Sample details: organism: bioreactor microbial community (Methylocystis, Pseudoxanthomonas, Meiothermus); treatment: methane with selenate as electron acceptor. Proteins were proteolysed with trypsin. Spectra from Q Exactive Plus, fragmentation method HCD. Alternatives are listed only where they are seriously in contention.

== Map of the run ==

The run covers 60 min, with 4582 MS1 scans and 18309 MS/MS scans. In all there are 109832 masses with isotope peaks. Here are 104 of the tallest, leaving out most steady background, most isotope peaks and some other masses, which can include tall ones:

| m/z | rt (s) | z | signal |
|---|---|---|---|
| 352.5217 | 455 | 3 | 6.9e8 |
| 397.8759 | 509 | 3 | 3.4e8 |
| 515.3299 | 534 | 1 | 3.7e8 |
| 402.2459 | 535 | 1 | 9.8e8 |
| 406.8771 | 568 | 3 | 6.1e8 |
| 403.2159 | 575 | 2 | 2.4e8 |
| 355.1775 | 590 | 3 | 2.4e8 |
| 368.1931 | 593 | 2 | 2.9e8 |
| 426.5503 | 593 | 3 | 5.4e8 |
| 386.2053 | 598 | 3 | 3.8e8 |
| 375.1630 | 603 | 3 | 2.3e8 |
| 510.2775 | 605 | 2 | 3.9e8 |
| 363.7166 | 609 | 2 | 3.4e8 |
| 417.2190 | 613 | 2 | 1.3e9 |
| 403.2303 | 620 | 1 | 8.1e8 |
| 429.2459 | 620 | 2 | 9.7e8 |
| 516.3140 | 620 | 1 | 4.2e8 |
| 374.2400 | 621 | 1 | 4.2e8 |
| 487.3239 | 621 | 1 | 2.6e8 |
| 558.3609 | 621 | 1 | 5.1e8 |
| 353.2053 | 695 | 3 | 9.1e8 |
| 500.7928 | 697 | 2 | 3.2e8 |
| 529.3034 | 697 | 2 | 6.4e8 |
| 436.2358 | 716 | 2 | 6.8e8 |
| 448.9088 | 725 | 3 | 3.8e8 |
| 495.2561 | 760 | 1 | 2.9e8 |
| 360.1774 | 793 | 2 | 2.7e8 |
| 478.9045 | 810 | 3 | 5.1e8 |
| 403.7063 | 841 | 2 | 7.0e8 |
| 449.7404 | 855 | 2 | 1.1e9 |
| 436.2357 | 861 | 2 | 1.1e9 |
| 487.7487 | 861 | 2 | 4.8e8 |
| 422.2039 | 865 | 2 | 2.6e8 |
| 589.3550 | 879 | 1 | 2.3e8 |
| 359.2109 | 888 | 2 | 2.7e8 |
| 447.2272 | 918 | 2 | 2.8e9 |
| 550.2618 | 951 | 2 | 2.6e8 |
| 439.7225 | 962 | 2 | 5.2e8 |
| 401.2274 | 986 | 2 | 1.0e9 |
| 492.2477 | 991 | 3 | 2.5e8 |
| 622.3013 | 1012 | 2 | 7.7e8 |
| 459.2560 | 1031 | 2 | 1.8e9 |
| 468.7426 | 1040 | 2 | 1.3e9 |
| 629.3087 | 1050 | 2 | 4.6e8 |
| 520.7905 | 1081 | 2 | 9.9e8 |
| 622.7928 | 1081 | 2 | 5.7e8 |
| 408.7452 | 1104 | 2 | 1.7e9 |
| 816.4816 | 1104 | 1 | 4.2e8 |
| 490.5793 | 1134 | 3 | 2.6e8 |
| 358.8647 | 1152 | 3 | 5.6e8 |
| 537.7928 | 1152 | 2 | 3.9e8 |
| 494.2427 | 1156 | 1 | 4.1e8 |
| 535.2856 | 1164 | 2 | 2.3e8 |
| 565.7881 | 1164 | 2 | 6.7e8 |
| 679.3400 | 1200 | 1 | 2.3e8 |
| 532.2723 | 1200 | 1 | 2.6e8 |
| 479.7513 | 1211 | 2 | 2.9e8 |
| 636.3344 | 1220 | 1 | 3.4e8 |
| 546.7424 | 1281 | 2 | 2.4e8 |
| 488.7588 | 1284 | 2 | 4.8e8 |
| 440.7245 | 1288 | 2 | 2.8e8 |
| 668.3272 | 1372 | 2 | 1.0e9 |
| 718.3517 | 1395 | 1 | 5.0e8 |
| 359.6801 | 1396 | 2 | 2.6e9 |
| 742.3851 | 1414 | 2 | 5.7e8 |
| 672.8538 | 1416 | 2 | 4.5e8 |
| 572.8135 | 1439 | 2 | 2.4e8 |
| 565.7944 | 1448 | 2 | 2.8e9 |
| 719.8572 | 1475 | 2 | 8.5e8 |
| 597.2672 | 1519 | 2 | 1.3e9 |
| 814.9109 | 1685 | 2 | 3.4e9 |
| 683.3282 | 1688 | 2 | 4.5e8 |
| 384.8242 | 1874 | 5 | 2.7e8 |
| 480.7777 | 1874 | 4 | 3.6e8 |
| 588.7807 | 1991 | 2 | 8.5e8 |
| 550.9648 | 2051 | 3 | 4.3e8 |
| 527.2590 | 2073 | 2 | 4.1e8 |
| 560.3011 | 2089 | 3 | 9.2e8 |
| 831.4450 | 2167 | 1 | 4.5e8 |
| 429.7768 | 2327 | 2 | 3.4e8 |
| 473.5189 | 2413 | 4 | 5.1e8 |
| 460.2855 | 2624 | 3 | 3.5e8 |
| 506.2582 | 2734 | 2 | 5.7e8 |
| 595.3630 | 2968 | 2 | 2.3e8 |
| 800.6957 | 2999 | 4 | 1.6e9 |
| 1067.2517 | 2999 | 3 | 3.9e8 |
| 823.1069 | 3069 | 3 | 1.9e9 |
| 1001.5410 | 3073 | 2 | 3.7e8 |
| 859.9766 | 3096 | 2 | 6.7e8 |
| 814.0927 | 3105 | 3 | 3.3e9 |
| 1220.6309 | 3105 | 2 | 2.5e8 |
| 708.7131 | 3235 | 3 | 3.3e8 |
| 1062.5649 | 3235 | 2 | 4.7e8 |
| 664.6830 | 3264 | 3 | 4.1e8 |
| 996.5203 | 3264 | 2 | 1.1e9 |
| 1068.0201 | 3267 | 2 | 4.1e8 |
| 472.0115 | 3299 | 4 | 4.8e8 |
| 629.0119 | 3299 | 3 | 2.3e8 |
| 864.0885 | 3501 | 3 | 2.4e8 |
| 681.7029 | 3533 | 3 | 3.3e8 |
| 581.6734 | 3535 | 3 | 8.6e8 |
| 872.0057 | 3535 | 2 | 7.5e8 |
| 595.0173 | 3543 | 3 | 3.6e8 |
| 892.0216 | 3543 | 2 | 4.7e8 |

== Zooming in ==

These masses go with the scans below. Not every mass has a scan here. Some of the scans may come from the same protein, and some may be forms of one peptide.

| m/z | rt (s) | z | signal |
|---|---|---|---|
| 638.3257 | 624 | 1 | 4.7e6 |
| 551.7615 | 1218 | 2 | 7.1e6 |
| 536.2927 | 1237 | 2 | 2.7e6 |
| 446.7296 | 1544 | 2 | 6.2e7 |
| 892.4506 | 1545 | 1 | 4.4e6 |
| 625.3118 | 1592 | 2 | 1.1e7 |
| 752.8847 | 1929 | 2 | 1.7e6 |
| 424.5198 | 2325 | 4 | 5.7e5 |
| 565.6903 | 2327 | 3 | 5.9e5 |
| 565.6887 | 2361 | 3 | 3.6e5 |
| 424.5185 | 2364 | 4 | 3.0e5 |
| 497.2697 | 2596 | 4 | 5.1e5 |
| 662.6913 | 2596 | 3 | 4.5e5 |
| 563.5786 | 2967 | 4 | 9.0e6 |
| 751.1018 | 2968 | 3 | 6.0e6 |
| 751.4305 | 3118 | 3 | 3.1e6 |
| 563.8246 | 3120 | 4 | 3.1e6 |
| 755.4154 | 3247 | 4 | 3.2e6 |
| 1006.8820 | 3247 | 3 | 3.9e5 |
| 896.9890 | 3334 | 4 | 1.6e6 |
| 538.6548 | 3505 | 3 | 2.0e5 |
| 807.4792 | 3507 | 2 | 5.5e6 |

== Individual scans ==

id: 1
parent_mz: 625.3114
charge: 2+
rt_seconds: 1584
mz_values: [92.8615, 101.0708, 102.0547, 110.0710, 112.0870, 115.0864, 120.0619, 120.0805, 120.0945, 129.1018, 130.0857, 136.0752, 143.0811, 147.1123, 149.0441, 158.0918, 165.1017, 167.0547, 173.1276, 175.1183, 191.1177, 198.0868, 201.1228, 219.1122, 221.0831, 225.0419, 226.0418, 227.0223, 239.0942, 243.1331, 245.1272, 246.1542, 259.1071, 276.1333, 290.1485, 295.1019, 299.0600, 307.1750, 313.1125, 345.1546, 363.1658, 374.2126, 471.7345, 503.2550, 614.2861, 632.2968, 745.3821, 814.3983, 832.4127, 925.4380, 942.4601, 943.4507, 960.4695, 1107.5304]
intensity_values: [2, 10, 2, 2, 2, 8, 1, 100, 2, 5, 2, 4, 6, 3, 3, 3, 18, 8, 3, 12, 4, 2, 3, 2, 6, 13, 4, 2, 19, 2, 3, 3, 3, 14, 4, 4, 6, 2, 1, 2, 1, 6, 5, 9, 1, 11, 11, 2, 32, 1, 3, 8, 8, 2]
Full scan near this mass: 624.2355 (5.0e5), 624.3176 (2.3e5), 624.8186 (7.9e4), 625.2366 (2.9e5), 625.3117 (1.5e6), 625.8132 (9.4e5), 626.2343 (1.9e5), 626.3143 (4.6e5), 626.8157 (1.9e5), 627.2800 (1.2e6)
Call: AAFQSLEEQAR - 0.99
Peak identities: {"imm(Q)": 101.0708, "imm(E)": 102.0547, "imm(R-17)": 112.0870, "a2": 115.0864, "imm(F)": 120.0805, "b2": 143.0811, "y1-17": 158.0918, "SL-28 internal": 173.1276, "y1": 175.1183, "AF-28 internal": 191.1177, "SL internal": 201.1228, "AF internal": 219.1122, "LE internal": 243.1331, "y2": 246.1542, "FQ internal": 276.1333, "b3": 290.1485, "FQS-18 internal": 345.1546, "FQS internal": 363.1658, "y3": 374.2126, "y8-18^2": 471.7345, "y4": 503.2550, "y5-18": 614.2861, "y5": 632.2968, "y6": 745.3821, "y7-18": 814.3983, "y7": 832.4127, "y8-18": 942.4601, "y8-17": 943.4507, "y8": 960.4695, "y9": 1107.5304}

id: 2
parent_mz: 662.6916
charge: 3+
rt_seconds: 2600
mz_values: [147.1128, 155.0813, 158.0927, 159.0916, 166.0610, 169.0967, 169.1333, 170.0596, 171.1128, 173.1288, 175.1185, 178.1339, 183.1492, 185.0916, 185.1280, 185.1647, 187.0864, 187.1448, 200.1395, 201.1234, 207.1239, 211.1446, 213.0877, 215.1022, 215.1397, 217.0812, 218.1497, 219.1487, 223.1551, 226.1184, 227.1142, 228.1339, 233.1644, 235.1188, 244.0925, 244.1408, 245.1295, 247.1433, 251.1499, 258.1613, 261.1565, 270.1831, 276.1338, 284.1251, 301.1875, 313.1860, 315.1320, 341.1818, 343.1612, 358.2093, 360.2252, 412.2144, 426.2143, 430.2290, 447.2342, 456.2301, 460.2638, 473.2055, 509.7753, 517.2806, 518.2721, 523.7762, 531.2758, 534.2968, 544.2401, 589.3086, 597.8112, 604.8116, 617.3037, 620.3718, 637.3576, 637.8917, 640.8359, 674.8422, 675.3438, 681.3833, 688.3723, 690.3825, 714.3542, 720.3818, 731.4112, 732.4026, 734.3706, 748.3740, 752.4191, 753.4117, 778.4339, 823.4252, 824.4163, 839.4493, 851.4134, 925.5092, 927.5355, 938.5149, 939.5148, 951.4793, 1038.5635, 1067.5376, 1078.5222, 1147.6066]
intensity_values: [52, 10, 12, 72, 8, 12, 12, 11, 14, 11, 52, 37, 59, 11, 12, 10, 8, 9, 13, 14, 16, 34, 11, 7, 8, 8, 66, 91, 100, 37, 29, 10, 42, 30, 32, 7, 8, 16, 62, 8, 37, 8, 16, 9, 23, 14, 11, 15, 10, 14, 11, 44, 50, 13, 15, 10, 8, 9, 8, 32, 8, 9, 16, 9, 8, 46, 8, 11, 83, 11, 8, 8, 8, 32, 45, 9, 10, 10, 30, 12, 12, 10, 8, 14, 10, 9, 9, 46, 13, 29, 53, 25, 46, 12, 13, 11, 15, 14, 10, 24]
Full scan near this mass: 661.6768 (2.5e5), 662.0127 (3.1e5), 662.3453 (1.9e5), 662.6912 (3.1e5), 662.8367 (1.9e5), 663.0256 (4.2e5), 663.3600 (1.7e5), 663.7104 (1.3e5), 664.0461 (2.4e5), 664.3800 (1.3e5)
Call: SRPFEPHPLFASFIAAAK - 0.99
Peak identities: {"y1": 147.1128, "y2-18": 200.1395, "y2-17": 201.1234, "y2": 218.1497, "b2-17": 227.1142, "b2": 244.1408, "PLF internal": 358.2093, "y4": 360.2252, "b7^2": 426.2143, "b9^2": 531.2758, "a5": 589.3086, "b10^2": 604.8116, "b5": 617.3037, "y6": 620.3718, "b12-18^2": 674.8422, "b12-17^2": 675.3438, "y7-17": 690.3825, "b6": 714.3542, "b13-18^2": 748.3740, "y8": 778.4339, "y15^2": 823.4252, "b7": 851.4134, "y9": 925.5092}

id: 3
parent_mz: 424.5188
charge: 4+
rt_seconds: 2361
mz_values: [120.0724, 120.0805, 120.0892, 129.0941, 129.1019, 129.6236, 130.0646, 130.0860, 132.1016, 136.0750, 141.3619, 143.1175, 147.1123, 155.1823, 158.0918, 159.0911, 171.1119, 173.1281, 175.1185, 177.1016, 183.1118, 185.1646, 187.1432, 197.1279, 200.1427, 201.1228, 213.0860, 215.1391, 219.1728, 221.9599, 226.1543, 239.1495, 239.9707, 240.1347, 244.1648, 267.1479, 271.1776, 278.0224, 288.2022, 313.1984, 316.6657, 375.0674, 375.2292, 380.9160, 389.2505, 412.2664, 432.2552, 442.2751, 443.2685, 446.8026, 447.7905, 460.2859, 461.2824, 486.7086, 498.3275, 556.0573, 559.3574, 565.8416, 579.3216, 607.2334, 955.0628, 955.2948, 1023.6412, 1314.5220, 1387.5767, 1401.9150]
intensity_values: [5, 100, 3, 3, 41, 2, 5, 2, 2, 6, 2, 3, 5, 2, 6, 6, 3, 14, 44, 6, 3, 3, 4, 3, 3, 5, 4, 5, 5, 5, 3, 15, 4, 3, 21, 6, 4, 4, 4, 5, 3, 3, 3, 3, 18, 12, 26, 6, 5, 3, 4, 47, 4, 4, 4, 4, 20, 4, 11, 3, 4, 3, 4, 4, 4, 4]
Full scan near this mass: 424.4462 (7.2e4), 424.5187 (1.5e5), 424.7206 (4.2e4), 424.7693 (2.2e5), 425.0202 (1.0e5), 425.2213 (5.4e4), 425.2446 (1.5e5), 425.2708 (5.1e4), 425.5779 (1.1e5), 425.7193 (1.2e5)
Call: KAGLKPDITVIVATIR - 0.90
Peak identities: {"b3-18^2": 120.0805, "GL-28 internal": 143.1175, "y1-17": 158.0918, "GL internal": 171.1119, "TV-28 internal": 173.1281, "y1": 175.1185, "b2-17": 183.1118, "IT-28 internal": 187.1432, "IT-18 internal": 197.1279, "b2": 200.1427, "TV internal": 201.1228, "PD internal": 213.0860, "IT internal": 215.1391, "KP internal": 226.1543, "b3-18": 239.1495, "b3-17": 240.1347, "y2-17": 271.1776, "y2": 288.2022, "y3": 389.2505, "y4-18": 442.2751, "y4": 460.2859, "y5": 559.3574}

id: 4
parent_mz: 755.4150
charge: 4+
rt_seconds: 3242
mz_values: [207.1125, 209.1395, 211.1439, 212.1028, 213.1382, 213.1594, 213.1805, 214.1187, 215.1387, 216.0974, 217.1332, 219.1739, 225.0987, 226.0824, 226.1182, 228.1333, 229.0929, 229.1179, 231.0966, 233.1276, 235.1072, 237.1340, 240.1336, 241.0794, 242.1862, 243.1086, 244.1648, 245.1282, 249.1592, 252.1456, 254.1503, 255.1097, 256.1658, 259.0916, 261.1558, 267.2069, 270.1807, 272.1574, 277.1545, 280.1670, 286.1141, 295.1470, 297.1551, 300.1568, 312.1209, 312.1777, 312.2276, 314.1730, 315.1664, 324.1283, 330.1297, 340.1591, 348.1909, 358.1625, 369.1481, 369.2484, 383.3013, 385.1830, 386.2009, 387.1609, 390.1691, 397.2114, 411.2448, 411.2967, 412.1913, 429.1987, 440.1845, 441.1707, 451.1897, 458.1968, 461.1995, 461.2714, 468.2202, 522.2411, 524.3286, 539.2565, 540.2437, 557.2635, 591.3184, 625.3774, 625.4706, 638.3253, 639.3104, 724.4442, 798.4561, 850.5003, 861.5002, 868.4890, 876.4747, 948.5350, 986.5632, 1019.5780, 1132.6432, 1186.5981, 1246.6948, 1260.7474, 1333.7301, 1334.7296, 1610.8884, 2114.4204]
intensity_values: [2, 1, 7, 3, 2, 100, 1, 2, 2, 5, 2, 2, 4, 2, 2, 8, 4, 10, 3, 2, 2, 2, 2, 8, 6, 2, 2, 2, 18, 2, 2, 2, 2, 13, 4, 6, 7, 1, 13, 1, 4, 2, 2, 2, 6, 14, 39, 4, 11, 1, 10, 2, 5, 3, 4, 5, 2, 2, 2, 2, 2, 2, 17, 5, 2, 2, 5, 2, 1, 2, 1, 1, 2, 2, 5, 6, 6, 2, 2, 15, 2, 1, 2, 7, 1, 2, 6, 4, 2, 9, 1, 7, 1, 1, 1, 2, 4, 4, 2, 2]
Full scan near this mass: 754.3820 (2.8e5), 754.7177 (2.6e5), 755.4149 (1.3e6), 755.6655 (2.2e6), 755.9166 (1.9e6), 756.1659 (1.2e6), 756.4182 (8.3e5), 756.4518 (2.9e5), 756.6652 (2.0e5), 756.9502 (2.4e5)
Call: VIVVGGGNTAVEEALYLSNLASHVTLVHR - 0.99
Peak identities: {"HV-28 internal": 209.1395, "b2": 213.1594, "VGG internal": 214.1187, "TL internal": 215.1387, "NT internal": 216.0974, "SH internal": 225.0987, "NL internal": 228.1333, "GGN internal": 229.0929, "VE internal": 229.1179, "EE-28 internal": 231.0966, "HV internal": 237.1340, "EE-18 internal": 241.0794, "LY-28 internal": 249.1592, "TAV-18 internal": 254.1503, "VVG internal": 256.1658, "EE internal": 259.0916, "TAV internal": 272.1574, "LY internal": 277.1545, "GGGN internal": 286.1141, "y2-17": 295.1470, "LSN-18 internal": 297.1551, "AVE internal": 300.1568, "EEA-18 internal": 312.1209, "y2": 312.1777, "b3": 312.2276, "EAL internal": 314.1730, "LSN internal": 315.1664, "EEA internal": 330.1297, "ALY internal": 348.1909, "VEE internal": 358.1625, "IVVG internal": 369.2484, "a4": 383.3013, "NTAV internal": 386.2009, "y3": 411.2448, "b4": 411.2967, "AVEE internal": 429.1987, "ALYL internal": 461.2714, "y4": 524.3286, "y5": 625.3774, "y6": 724.4442, "y7": 861.5002, "b10": 868.4890, "y8": 948.5350, "y9": 1019.5780, "y11": 1246.6948, "y12": 1333.7301, "y12+i": 1334.7296}

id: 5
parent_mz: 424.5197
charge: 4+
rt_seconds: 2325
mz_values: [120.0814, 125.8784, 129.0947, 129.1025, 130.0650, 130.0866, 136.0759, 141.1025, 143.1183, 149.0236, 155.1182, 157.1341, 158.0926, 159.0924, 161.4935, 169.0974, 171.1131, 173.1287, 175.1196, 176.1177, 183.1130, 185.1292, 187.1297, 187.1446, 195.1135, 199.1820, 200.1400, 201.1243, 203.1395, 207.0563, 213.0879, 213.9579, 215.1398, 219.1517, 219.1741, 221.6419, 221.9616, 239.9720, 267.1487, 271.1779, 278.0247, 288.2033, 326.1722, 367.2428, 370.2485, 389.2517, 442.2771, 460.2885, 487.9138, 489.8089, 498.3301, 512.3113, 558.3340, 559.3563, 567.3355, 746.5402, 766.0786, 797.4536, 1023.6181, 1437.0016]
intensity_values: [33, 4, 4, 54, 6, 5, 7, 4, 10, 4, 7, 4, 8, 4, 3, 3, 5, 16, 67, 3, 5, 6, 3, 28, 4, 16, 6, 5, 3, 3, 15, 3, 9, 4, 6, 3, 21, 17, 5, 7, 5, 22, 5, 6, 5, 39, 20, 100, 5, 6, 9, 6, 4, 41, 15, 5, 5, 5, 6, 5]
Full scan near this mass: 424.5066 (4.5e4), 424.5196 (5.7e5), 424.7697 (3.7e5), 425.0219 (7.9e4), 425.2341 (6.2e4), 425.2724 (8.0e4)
The same precursor as scan 3. The peaks in common include that scan's b2, y1, y2, y3, y4 and y5.
Call: KAGLKPDITVIVATIR - 0.99
Peak identities: {"GL-28 internal": 143.1183, "y1-17": 158.0926, "GL internal": 171.1131, "TV-28 internal": 173.1287, "y1": 175.1196, "b2-17": 183.1130, "IT-28 internal": 187.1446, "b2": 200.1400, "TV internal": 201.1243, "PD internal": 213.0879, "IT internal": 215.1398, "y4-18^2": 221.6419, "y2-17": 271.1779, "y2": 288.2033, "PDI internal": 326.1722, "b4": 370.2485, "y3": 389.2517, "y4-18": 442.2771, "y4": 460.2885, "b10^2": 512.3113, "y5": 559.3563, "b10": 1023.6181}

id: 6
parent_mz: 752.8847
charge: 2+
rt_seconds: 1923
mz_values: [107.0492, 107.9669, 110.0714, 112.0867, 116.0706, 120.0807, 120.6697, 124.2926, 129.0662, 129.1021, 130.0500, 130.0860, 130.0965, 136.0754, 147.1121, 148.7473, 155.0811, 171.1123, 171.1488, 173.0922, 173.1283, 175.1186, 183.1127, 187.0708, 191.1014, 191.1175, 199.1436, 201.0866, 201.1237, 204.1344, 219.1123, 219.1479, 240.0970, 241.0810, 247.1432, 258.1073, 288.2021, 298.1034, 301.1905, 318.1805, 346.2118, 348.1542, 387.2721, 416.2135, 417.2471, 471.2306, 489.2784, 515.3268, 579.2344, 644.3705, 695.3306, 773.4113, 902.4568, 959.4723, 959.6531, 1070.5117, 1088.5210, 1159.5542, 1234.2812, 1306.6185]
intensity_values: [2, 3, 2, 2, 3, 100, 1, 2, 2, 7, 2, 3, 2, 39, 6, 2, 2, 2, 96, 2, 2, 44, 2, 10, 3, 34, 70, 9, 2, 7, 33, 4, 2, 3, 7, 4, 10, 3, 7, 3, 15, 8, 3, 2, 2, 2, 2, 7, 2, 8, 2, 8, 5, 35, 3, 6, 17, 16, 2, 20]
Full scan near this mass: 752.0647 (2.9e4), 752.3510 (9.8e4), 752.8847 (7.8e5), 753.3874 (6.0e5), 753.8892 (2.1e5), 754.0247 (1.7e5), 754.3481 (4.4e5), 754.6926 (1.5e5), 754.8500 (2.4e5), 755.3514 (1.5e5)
Call: VVFAEGEEEQVIR - 0.99
Peak identities: {"imm(R-17)": 112.0867, "imm(F)": 120.0807, "a2": 171.1488, "AE-28 internal": 173.0922, "y1": 175.1186, "EG internal": 187.0708, "FA-28 internal": 191.1175, "b2": 199.1436, "AE internal": 201.0866, "FA internal": 219.1123, "VF-28 internal": 219.1479, "EQ-18 internal": 240.0970, "VF internal": 247.1432, "EQ internal": 258.1073, "y2": 288.2021, "VFA internal": 318.1805, "b3": 346.2118, "FAE internal": 348.1542, "y3": 387.2721, "b4": 417.2471, "y8-18^2": 471.2306, "y4": 515.3268, "y5": 644.3705, "y6": 773.4113, "y7": 902.4568, "y8": 959.4723, "y9-18": 1070.5117, "y9": 1088.5210, "y10": 1159.5542, "y11": 1306.6185}

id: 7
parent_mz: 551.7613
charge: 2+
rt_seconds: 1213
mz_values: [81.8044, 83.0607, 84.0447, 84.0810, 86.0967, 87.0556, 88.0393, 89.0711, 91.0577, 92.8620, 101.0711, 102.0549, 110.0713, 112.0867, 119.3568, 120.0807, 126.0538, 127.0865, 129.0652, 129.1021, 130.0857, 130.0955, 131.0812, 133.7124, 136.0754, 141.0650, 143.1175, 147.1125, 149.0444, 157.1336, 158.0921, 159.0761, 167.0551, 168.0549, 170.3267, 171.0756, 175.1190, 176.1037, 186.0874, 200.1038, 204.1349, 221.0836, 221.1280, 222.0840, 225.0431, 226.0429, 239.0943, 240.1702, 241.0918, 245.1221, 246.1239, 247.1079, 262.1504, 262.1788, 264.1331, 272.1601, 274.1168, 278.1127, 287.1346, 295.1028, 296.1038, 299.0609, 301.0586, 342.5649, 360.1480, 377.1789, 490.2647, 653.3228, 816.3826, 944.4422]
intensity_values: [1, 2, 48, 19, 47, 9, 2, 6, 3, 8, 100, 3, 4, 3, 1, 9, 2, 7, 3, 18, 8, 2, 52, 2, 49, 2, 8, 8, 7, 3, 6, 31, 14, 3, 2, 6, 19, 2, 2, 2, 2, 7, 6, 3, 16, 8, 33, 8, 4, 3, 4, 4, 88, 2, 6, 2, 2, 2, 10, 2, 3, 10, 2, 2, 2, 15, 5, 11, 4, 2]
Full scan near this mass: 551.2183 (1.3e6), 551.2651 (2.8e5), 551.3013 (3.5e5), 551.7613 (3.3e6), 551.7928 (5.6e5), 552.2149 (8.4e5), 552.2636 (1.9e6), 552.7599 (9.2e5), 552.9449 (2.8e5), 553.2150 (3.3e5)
Call: SAQYYIN(deam)SR - 0.99
Peak identities: {"imm(Q-17)": 84.0447, "imm(L/I)": 86.0967, "imm(Q)": 101.0711, "imm(R-17)": 112.0867, "a2": 131.0812, "imm(Y)": 136.0754, "b2-18": 141.0650, "y1-17": 158.0921, "b2": 159.0761, "y1": 175.1190, "AQ internal": 200.1038, "y2-17": 245.1221, "y2": 262.1504, "b3": 287.1346, "y3-17": 360.1480, "y3": 377.1789, "y4": 490.2647, "y5": 653.3228, "y6": 816.3826, "y7": 944.4422}

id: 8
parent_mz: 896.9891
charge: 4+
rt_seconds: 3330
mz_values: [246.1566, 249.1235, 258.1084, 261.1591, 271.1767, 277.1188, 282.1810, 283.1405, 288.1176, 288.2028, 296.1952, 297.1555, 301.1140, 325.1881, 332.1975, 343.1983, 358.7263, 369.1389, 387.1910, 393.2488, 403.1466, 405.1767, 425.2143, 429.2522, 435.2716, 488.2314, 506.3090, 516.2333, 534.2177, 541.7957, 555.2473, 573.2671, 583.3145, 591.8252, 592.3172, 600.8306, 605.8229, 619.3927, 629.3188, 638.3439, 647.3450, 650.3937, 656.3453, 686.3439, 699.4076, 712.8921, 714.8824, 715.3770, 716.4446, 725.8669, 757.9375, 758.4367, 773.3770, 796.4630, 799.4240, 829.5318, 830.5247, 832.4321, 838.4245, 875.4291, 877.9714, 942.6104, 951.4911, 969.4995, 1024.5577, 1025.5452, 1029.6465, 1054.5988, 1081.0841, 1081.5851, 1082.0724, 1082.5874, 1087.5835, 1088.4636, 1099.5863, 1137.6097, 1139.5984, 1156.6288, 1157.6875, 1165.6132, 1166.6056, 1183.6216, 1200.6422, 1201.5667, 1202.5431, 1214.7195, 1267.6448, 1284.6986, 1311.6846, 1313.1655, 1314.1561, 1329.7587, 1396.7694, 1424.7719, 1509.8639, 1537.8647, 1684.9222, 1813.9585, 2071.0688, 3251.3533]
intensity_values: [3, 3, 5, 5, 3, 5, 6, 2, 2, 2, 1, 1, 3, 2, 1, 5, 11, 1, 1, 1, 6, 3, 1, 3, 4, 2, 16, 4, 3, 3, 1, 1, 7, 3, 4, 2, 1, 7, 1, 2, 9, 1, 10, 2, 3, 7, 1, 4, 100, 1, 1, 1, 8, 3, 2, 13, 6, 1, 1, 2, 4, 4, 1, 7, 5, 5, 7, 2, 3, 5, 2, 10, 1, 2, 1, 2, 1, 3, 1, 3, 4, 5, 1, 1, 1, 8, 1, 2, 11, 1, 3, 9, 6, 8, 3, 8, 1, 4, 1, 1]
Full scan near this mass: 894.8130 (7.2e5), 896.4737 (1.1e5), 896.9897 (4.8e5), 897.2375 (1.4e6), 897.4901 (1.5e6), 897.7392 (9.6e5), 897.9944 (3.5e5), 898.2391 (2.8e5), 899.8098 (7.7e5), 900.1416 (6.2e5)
Call: SGE(me)DITRPVLTQIIFEQEGKDGQSLLPIAFLR - 0.75; alternatively SGED(me)ITRPVLTQIIFEQEGKDGQSLLPIAFLR - 0.10
Same sequence; the site is what is uncertain.
Peak identities under the best match: {"FE-28 internal": 249.1235, "EQ internal": 258.1084, "IF internal": 261.1591, "y2-17": 271.1767, "FE internal": 277.1188, "PIA internal": 282.1810, "b3": 288.1176, "y2": 288.2028, "DGQ internal": 301.1140, "LTQ-18 internal": 325.1881, "IAF internal": 332.1975, "LTQ internal": 343.1983, "y6^2": 358.7263, "b7^2": 387.1910, "b4": 403.1466, "FEQ internal": 405.1767, "PIAF internal": 429.2522, "y3": 435.2716, "a5": 488.2314, "y4": 506.3090, "b5": 516.2333, "FEQE internal": 534.2177, "b10^2": 541.7957, "b11-18^2": 583.3145, "b11^2": 592.3172, "y5": 619.3927, "b12-18^2": 647.3450, "b12^2": 656.3453, "y6-17": 699.4076, "b13^2": 712.8921, "y6": 716.4446, "y14^2": 757.9375, "y14^2+i": 758.4367, "b7": 773.3770, "y7": 829.5318, "y16-17^2": 877.9714, "y8": 942.6104, "b9-18": 951.4911, "b9": 969.4995, "y18^2": 1024.5577, "y9": 1029.6465, "y19^2": 1081.0841, "y19^2+i": 1081.5851, "b10": 1082.5874, "y20^2": 1137.6097, "y10": 1157.6875, "b11-18": 1165.6132, "b11-17": 1166.6056, "b11": 1183.6216, "y11": 1214.7195, "b12": 1311.6846, "b24-18^2": 1313.1655, "y12": 1329.7587, "a13": 1396.7694, "b13": 1424.7719, "a14": 1509.8639, "b14": 1537.8647, "b15": 1684.9222, "b16": 1813.9585, "b18": 2071.0688}

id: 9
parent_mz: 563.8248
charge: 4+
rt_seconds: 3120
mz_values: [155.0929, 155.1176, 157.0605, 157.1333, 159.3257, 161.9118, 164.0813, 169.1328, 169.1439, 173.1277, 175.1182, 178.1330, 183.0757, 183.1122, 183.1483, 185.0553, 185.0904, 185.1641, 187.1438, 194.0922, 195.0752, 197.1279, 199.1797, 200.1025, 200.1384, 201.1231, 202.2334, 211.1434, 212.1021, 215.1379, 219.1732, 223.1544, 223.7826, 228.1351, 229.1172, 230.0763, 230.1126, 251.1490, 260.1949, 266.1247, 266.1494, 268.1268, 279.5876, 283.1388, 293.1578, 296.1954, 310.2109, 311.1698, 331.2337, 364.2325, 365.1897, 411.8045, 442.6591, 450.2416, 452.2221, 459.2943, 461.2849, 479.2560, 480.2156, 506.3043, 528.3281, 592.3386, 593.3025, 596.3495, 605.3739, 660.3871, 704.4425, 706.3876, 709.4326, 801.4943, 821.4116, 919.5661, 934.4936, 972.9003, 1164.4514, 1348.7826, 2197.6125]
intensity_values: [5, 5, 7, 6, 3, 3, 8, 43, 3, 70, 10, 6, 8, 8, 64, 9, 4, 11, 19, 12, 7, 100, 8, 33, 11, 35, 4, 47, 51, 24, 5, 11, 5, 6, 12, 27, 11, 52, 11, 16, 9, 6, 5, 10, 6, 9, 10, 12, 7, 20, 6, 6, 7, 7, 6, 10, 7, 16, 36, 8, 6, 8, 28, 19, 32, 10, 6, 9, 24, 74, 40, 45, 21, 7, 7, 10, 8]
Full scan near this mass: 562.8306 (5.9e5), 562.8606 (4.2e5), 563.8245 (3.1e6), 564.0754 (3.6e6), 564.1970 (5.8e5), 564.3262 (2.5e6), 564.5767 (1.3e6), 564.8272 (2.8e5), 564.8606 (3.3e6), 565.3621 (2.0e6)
Call: N(deam)NIHIIDLAQTVPLLHQALK - 0.60; alternatively NN(deam)IHIIDLAQTVPLLHQALK - 0.35
Same sequence; the site is what is uncertain.
Peak identities under the best match: {"b2": 230.0763, "y2": 260.1949, "VPL internal": 310.2109, "y3": 331.2337, "IHI internal": 364.2325, "NIH internal": 365.1897, "LHQA internal": 450.2416, "a4": 452.2221, "y4": 459.2943, "PLLH internal": 461.2849, "HIID internal": 479.2560, "b4": 480.2156, "b5": 593.3025, "y5": 596.3495, "b6": 706.3876, "y6": 709.4326, "b7": 821.4116, "y8": 919.5661, "b8": 934.4936}

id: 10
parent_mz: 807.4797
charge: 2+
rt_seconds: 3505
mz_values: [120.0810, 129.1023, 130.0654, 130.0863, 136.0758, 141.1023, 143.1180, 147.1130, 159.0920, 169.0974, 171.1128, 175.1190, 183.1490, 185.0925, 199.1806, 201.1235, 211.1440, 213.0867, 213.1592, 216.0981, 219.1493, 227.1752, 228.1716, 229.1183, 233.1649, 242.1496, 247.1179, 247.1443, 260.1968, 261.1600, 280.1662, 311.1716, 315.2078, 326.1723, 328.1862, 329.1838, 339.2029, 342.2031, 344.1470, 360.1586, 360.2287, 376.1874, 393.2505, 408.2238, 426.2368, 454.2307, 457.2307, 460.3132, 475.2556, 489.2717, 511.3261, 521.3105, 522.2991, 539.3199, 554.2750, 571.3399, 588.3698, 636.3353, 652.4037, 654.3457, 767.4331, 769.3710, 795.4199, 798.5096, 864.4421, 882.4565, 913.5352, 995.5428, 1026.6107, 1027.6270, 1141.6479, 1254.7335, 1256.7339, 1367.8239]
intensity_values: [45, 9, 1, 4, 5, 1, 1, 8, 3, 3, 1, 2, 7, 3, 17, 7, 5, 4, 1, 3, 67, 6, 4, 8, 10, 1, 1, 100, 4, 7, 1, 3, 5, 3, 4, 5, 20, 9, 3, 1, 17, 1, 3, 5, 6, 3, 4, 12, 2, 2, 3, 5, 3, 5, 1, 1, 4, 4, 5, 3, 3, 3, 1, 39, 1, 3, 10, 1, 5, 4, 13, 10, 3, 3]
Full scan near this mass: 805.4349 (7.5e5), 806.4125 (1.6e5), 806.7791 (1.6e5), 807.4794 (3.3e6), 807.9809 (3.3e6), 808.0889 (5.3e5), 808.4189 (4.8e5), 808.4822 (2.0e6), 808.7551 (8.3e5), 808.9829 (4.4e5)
Call: VFIIDLDPLQTLVK - 0.99
Peak identities: {"imm(F)": 120.0810, "y1-18": 129.1023, "y1-17": 130.0863, "y1": 147.1130, "PL-28 internal": 183.1490, "DP-28 internal": 185.0925, "II-28 internal": 199.1806, "ID-28 internal": 201.1235, "PL internal": 211.1440, "DP internal": 213.0867, "LV internal": 213.1592, "a2": 219.1493, "II internal": 227.1752, "y2-18": 228.1716, "ID internal": 229.1183, "FI-28 internal": 233.1649, "LQ internal": 242.1496, "b2": 247.1443, "FI internal": 261.1600, "LDP internal": 326.1723, "PLQ internal": 339.2029, "IID internal": 342.2031, "DLD internal": 344.1470, "b3": 360.2287, "DPLQ internal": 454.2307, "IDLD internal": 457.2307, "y4": 460.3132, "FIID internal": 489.2717, "y5-17": 571.3399, "y5": 588.3698, "PLQTLV internal": 652.4037, "y7": 798.5096, "y8": 913.5352, "y10": 1141.6479, "y11": 1254.7335, "y12": 1367.8239}

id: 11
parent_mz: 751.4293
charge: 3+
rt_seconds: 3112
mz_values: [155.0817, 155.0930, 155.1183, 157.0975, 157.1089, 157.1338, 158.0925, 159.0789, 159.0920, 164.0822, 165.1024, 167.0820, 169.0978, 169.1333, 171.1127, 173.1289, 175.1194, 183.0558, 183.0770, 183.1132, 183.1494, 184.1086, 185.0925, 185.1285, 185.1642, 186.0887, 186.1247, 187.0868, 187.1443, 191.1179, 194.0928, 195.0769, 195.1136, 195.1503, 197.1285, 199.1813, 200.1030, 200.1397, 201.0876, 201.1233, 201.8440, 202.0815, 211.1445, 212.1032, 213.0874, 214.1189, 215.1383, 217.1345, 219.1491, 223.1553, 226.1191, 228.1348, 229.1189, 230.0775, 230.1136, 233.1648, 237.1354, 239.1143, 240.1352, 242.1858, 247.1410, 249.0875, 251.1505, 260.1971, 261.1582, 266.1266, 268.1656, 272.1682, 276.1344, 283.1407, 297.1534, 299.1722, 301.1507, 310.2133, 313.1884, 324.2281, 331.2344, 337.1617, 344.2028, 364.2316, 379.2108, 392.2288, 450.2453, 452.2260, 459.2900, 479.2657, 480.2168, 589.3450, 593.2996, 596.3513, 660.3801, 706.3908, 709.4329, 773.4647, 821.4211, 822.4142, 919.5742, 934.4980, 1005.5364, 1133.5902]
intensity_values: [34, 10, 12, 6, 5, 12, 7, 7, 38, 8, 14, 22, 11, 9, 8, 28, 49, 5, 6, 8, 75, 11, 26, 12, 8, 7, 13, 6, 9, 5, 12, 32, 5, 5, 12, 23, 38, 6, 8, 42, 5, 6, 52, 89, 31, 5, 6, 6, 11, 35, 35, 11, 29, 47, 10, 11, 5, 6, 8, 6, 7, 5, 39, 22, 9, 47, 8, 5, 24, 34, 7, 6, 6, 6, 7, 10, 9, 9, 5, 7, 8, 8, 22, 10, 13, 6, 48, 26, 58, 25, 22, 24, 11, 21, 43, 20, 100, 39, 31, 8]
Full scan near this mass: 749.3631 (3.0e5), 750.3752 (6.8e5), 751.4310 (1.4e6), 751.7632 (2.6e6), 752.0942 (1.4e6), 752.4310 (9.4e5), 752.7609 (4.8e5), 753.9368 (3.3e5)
Call: N(deam)NIHIIDLAQTVPLLHQALK - 0.70; alternatively NN(deam)IHIIDLAQTVPLLHQALK - 0.25
Same sequence; the site is what is uncertain.
Peak identities under the best match: {"a2": 202.0815, "b2": 230.0775, "y2-18": 242.1858, "y2": 260.1971, "AQT-18 internal": 283.1407, "b5^2": 297.1534, "AQT internal": 301.1507, "VPL internal": 310.2133, "LAQ internal": 313.1884, "PLL internal": 324.2281, "y3": 331.2344, "HQA internal": 337.1617, "IHI internal": 364.2316, "LHQ internal": 379.2108, "LHQA internal": 450.2453, "a4": 452.2260, "y4": 459.2900, "b4": 480.2168, "PLLHQ internal": 589.3450, "b5": 593.2996, "y5": 596.3513, "PLLHQA internal": 660.3801, "b6": 706.3908, "y6": 709.4329, "b7": 821.4211, "y8": 919.5742, "b8": 934.4980, "b9": 1005.5364, "b10": 1133.5902}

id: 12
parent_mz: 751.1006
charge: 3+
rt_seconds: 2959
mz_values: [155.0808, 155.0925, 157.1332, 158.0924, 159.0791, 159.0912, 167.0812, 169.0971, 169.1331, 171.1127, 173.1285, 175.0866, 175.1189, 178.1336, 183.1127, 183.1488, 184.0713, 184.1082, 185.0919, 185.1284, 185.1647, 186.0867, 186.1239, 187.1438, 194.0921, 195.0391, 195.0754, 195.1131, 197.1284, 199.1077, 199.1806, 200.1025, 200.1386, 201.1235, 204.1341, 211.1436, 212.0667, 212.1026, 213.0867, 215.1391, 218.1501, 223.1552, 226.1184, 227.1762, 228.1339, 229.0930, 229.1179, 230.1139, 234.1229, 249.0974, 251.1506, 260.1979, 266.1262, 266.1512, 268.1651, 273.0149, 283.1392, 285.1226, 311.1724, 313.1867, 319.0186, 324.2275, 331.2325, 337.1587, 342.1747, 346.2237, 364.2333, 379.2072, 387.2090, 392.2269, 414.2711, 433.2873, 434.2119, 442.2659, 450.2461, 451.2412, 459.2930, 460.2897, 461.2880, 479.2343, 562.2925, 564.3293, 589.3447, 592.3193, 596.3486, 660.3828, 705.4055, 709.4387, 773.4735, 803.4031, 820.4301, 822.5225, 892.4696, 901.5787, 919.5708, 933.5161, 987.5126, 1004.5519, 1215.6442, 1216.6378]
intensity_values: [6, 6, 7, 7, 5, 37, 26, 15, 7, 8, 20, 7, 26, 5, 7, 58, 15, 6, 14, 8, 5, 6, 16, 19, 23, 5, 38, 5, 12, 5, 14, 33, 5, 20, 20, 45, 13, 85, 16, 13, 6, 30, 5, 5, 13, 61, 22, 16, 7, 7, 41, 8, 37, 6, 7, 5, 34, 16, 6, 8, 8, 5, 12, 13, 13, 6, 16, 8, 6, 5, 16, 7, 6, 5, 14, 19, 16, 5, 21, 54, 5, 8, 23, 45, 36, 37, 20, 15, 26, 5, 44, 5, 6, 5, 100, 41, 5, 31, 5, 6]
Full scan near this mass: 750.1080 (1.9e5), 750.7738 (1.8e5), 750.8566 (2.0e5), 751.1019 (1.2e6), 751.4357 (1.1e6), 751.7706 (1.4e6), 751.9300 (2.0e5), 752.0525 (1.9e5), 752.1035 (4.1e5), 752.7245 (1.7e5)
Call: NNIHIIDLAQTVPLLHQALK - 0.99
Peak identities: {"b2-17": 212.0667, "b2": 229.0930, "y2": 260.1979, "LAQ internal": 313.1867, "PLL internal": 324.2275, "y3": 331.2325, "b3": 342.1747, "IHI internal": 364.2333, "LHQ internal": 379.2072, "y4-17": 442.2659, "LHQA internal": 450.2461, "a4": 451.2412, "y4": 459.2930, "y8^2": 460.2897, "PLLH internal": 461.2880, "b4": 479.2343, "a5": 564.3293, "PLLHQ internal": 589.3447, "b5": 592.3193, "y5": 596.3486, "PLLHQA internal": 660.3828, "b6": 705.4055, "y6": 709.4387, "b7-17": 803.4031, "b7": 820.4301, "y7": 822.5225, "y8": 919.5708, "b8": 933.5161, "b9": 1004.5519, "b11-18": 1215.6442, "b11-17": 1216.6378}

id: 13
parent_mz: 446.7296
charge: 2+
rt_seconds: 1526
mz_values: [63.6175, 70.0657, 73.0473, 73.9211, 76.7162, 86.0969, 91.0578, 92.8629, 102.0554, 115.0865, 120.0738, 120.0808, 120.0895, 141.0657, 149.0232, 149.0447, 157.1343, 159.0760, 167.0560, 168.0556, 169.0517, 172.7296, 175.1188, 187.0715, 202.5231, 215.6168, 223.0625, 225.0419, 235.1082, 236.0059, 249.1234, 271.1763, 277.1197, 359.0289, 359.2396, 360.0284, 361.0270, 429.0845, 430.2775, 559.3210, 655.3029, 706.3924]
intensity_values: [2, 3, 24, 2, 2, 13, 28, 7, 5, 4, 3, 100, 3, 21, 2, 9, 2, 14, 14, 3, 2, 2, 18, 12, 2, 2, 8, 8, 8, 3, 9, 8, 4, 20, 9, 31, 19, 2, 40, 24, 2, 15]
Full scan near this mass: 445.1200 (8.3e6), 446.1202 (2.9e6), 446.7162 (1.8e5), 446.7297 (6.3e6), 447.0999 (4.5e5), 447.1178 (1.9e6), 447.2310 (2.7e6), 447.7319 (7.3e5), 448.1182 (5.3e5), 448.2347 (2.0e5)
Call: ADFEAAIR - 0.98
Peak identities: {"imm(L/I)": 86.0969, "imm(E)": 102.0554, "imm(F)": 120.0808, "a2": 159.0760, "y1": 175.1188, "b2": 187.0715, "FE-28 internal": 249.1234, "y2-17": 271.1763, "FE internal": 277.1197, "y3": 359.2396, "y4": 430.2775, "y5": 559.3210, "y6": 706.3924}

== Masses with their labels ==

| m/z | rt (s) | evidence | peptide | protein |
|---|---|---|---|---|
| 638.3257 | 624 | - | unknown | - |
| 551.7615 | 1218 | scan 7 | SAQYYIN(deam)SR | rpsB |
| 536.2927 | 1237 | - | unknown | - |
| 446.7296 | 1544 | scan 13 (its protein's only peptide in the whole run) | ADFEAAIR | pqqC (rests on one peptide) |
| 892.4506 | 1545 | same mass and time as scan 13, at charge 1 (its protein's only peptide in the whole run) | ADFEAAIR | pqqC (rests on one peptide) |
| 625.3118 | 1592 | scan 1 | AAFQSLEEQAR | a variant or close relative of Polyhydroxyalkanoate synthesis repressor PhaR (A0A9W6GSC4) |
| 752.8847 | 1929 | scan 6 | VVFAEGEEEQVIR | NADP-dependent malic enzyme (A0ABX6END0) |
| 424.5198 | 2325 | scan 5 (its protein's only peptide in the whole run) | KAGLKPDITVIVATIR | fhs (rests on one peptide) |
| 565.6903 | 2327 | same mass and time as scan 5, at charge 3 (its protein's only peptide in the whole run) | KAGLKPDITVIVATIR | fhs (rests on one peptide) |
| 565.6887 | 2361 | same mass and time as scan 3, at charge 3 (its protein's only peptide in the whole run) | KAGLKPDITVIVATIR | fhs (rests on one peptide) |
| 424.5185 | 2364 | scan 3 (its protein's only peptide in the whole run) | KAGLKPDITVIVATIR | fhs (rests on one peptide) |
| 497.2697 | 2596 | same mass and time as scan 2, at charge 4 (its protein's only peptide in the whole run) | SRPFEPHPLFASFIAAAK | pyrG (rests on one peptide) |
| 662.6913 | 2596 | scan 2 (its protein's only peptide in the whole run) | SRPFEPHPLFASFIAAAK | pyrG (rests on one peptide) |
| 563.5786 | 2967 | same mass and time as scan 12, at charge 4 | NNIHIIDLAQTVPLLHQALK | rpsB |
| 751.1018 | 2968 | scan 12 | NNIHIIDLAQTVPLLHQALK | rpsB |
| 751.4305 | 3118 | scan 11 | N(deam)NIHIIDLAQTVPLLHQALK (site uncertain) | rpsB |
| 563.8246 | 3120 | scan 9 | N(deam)NIHIIDLAQTVPLLHQALK (site uncertain) | rpsB |
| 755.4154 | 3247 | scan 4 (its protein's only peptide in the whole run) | VIVVGGGNTAVEEALYLSNLASHVTLVHR | trxB (rests on one peptide) |
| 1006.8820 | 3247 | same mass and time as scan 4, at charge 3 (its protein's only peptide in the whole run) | VIVVGGGNTAVEEALYLSNLASHVTLVHR | trxB (rests on one peptide) |
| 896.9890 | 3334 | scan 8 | SGE(me)DITRPVLTQIIFEQEGKDGQSLLPIAFLR (site uncertain) | Polyhydroxyalkanoate synthesis repressor PhaR (A0A9W6GSC4) |
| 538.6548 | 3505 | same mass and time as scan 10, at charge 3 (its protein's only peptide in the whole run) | VFIIDLDPLQTLVK | ParA family protein (A0ABX6EJY6) (rests on one peptide) |
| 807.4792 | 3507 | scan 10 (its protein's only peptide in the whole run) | VFIIDLDPLQTLVK | ParA family protein (A0ABX6EJY6) (rests on one peptide) |

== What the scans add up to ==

- Scans 1 and 8: 2 peptides of Polyhydroxyalkanoate synthesis repressor PhaR (LMG27198_11210, A0A9W6GSC4, Methylocystis echinoides) or of its close relatives.
- Scans 7, 9, 11 and 12: 2 peptides of Small ribosomal subunit protein uS2 (rpsB, A0A9W6LSQ0, Methylocystis echinoides). These scans cover residues 38-57 and 89-97 of its 339 residues.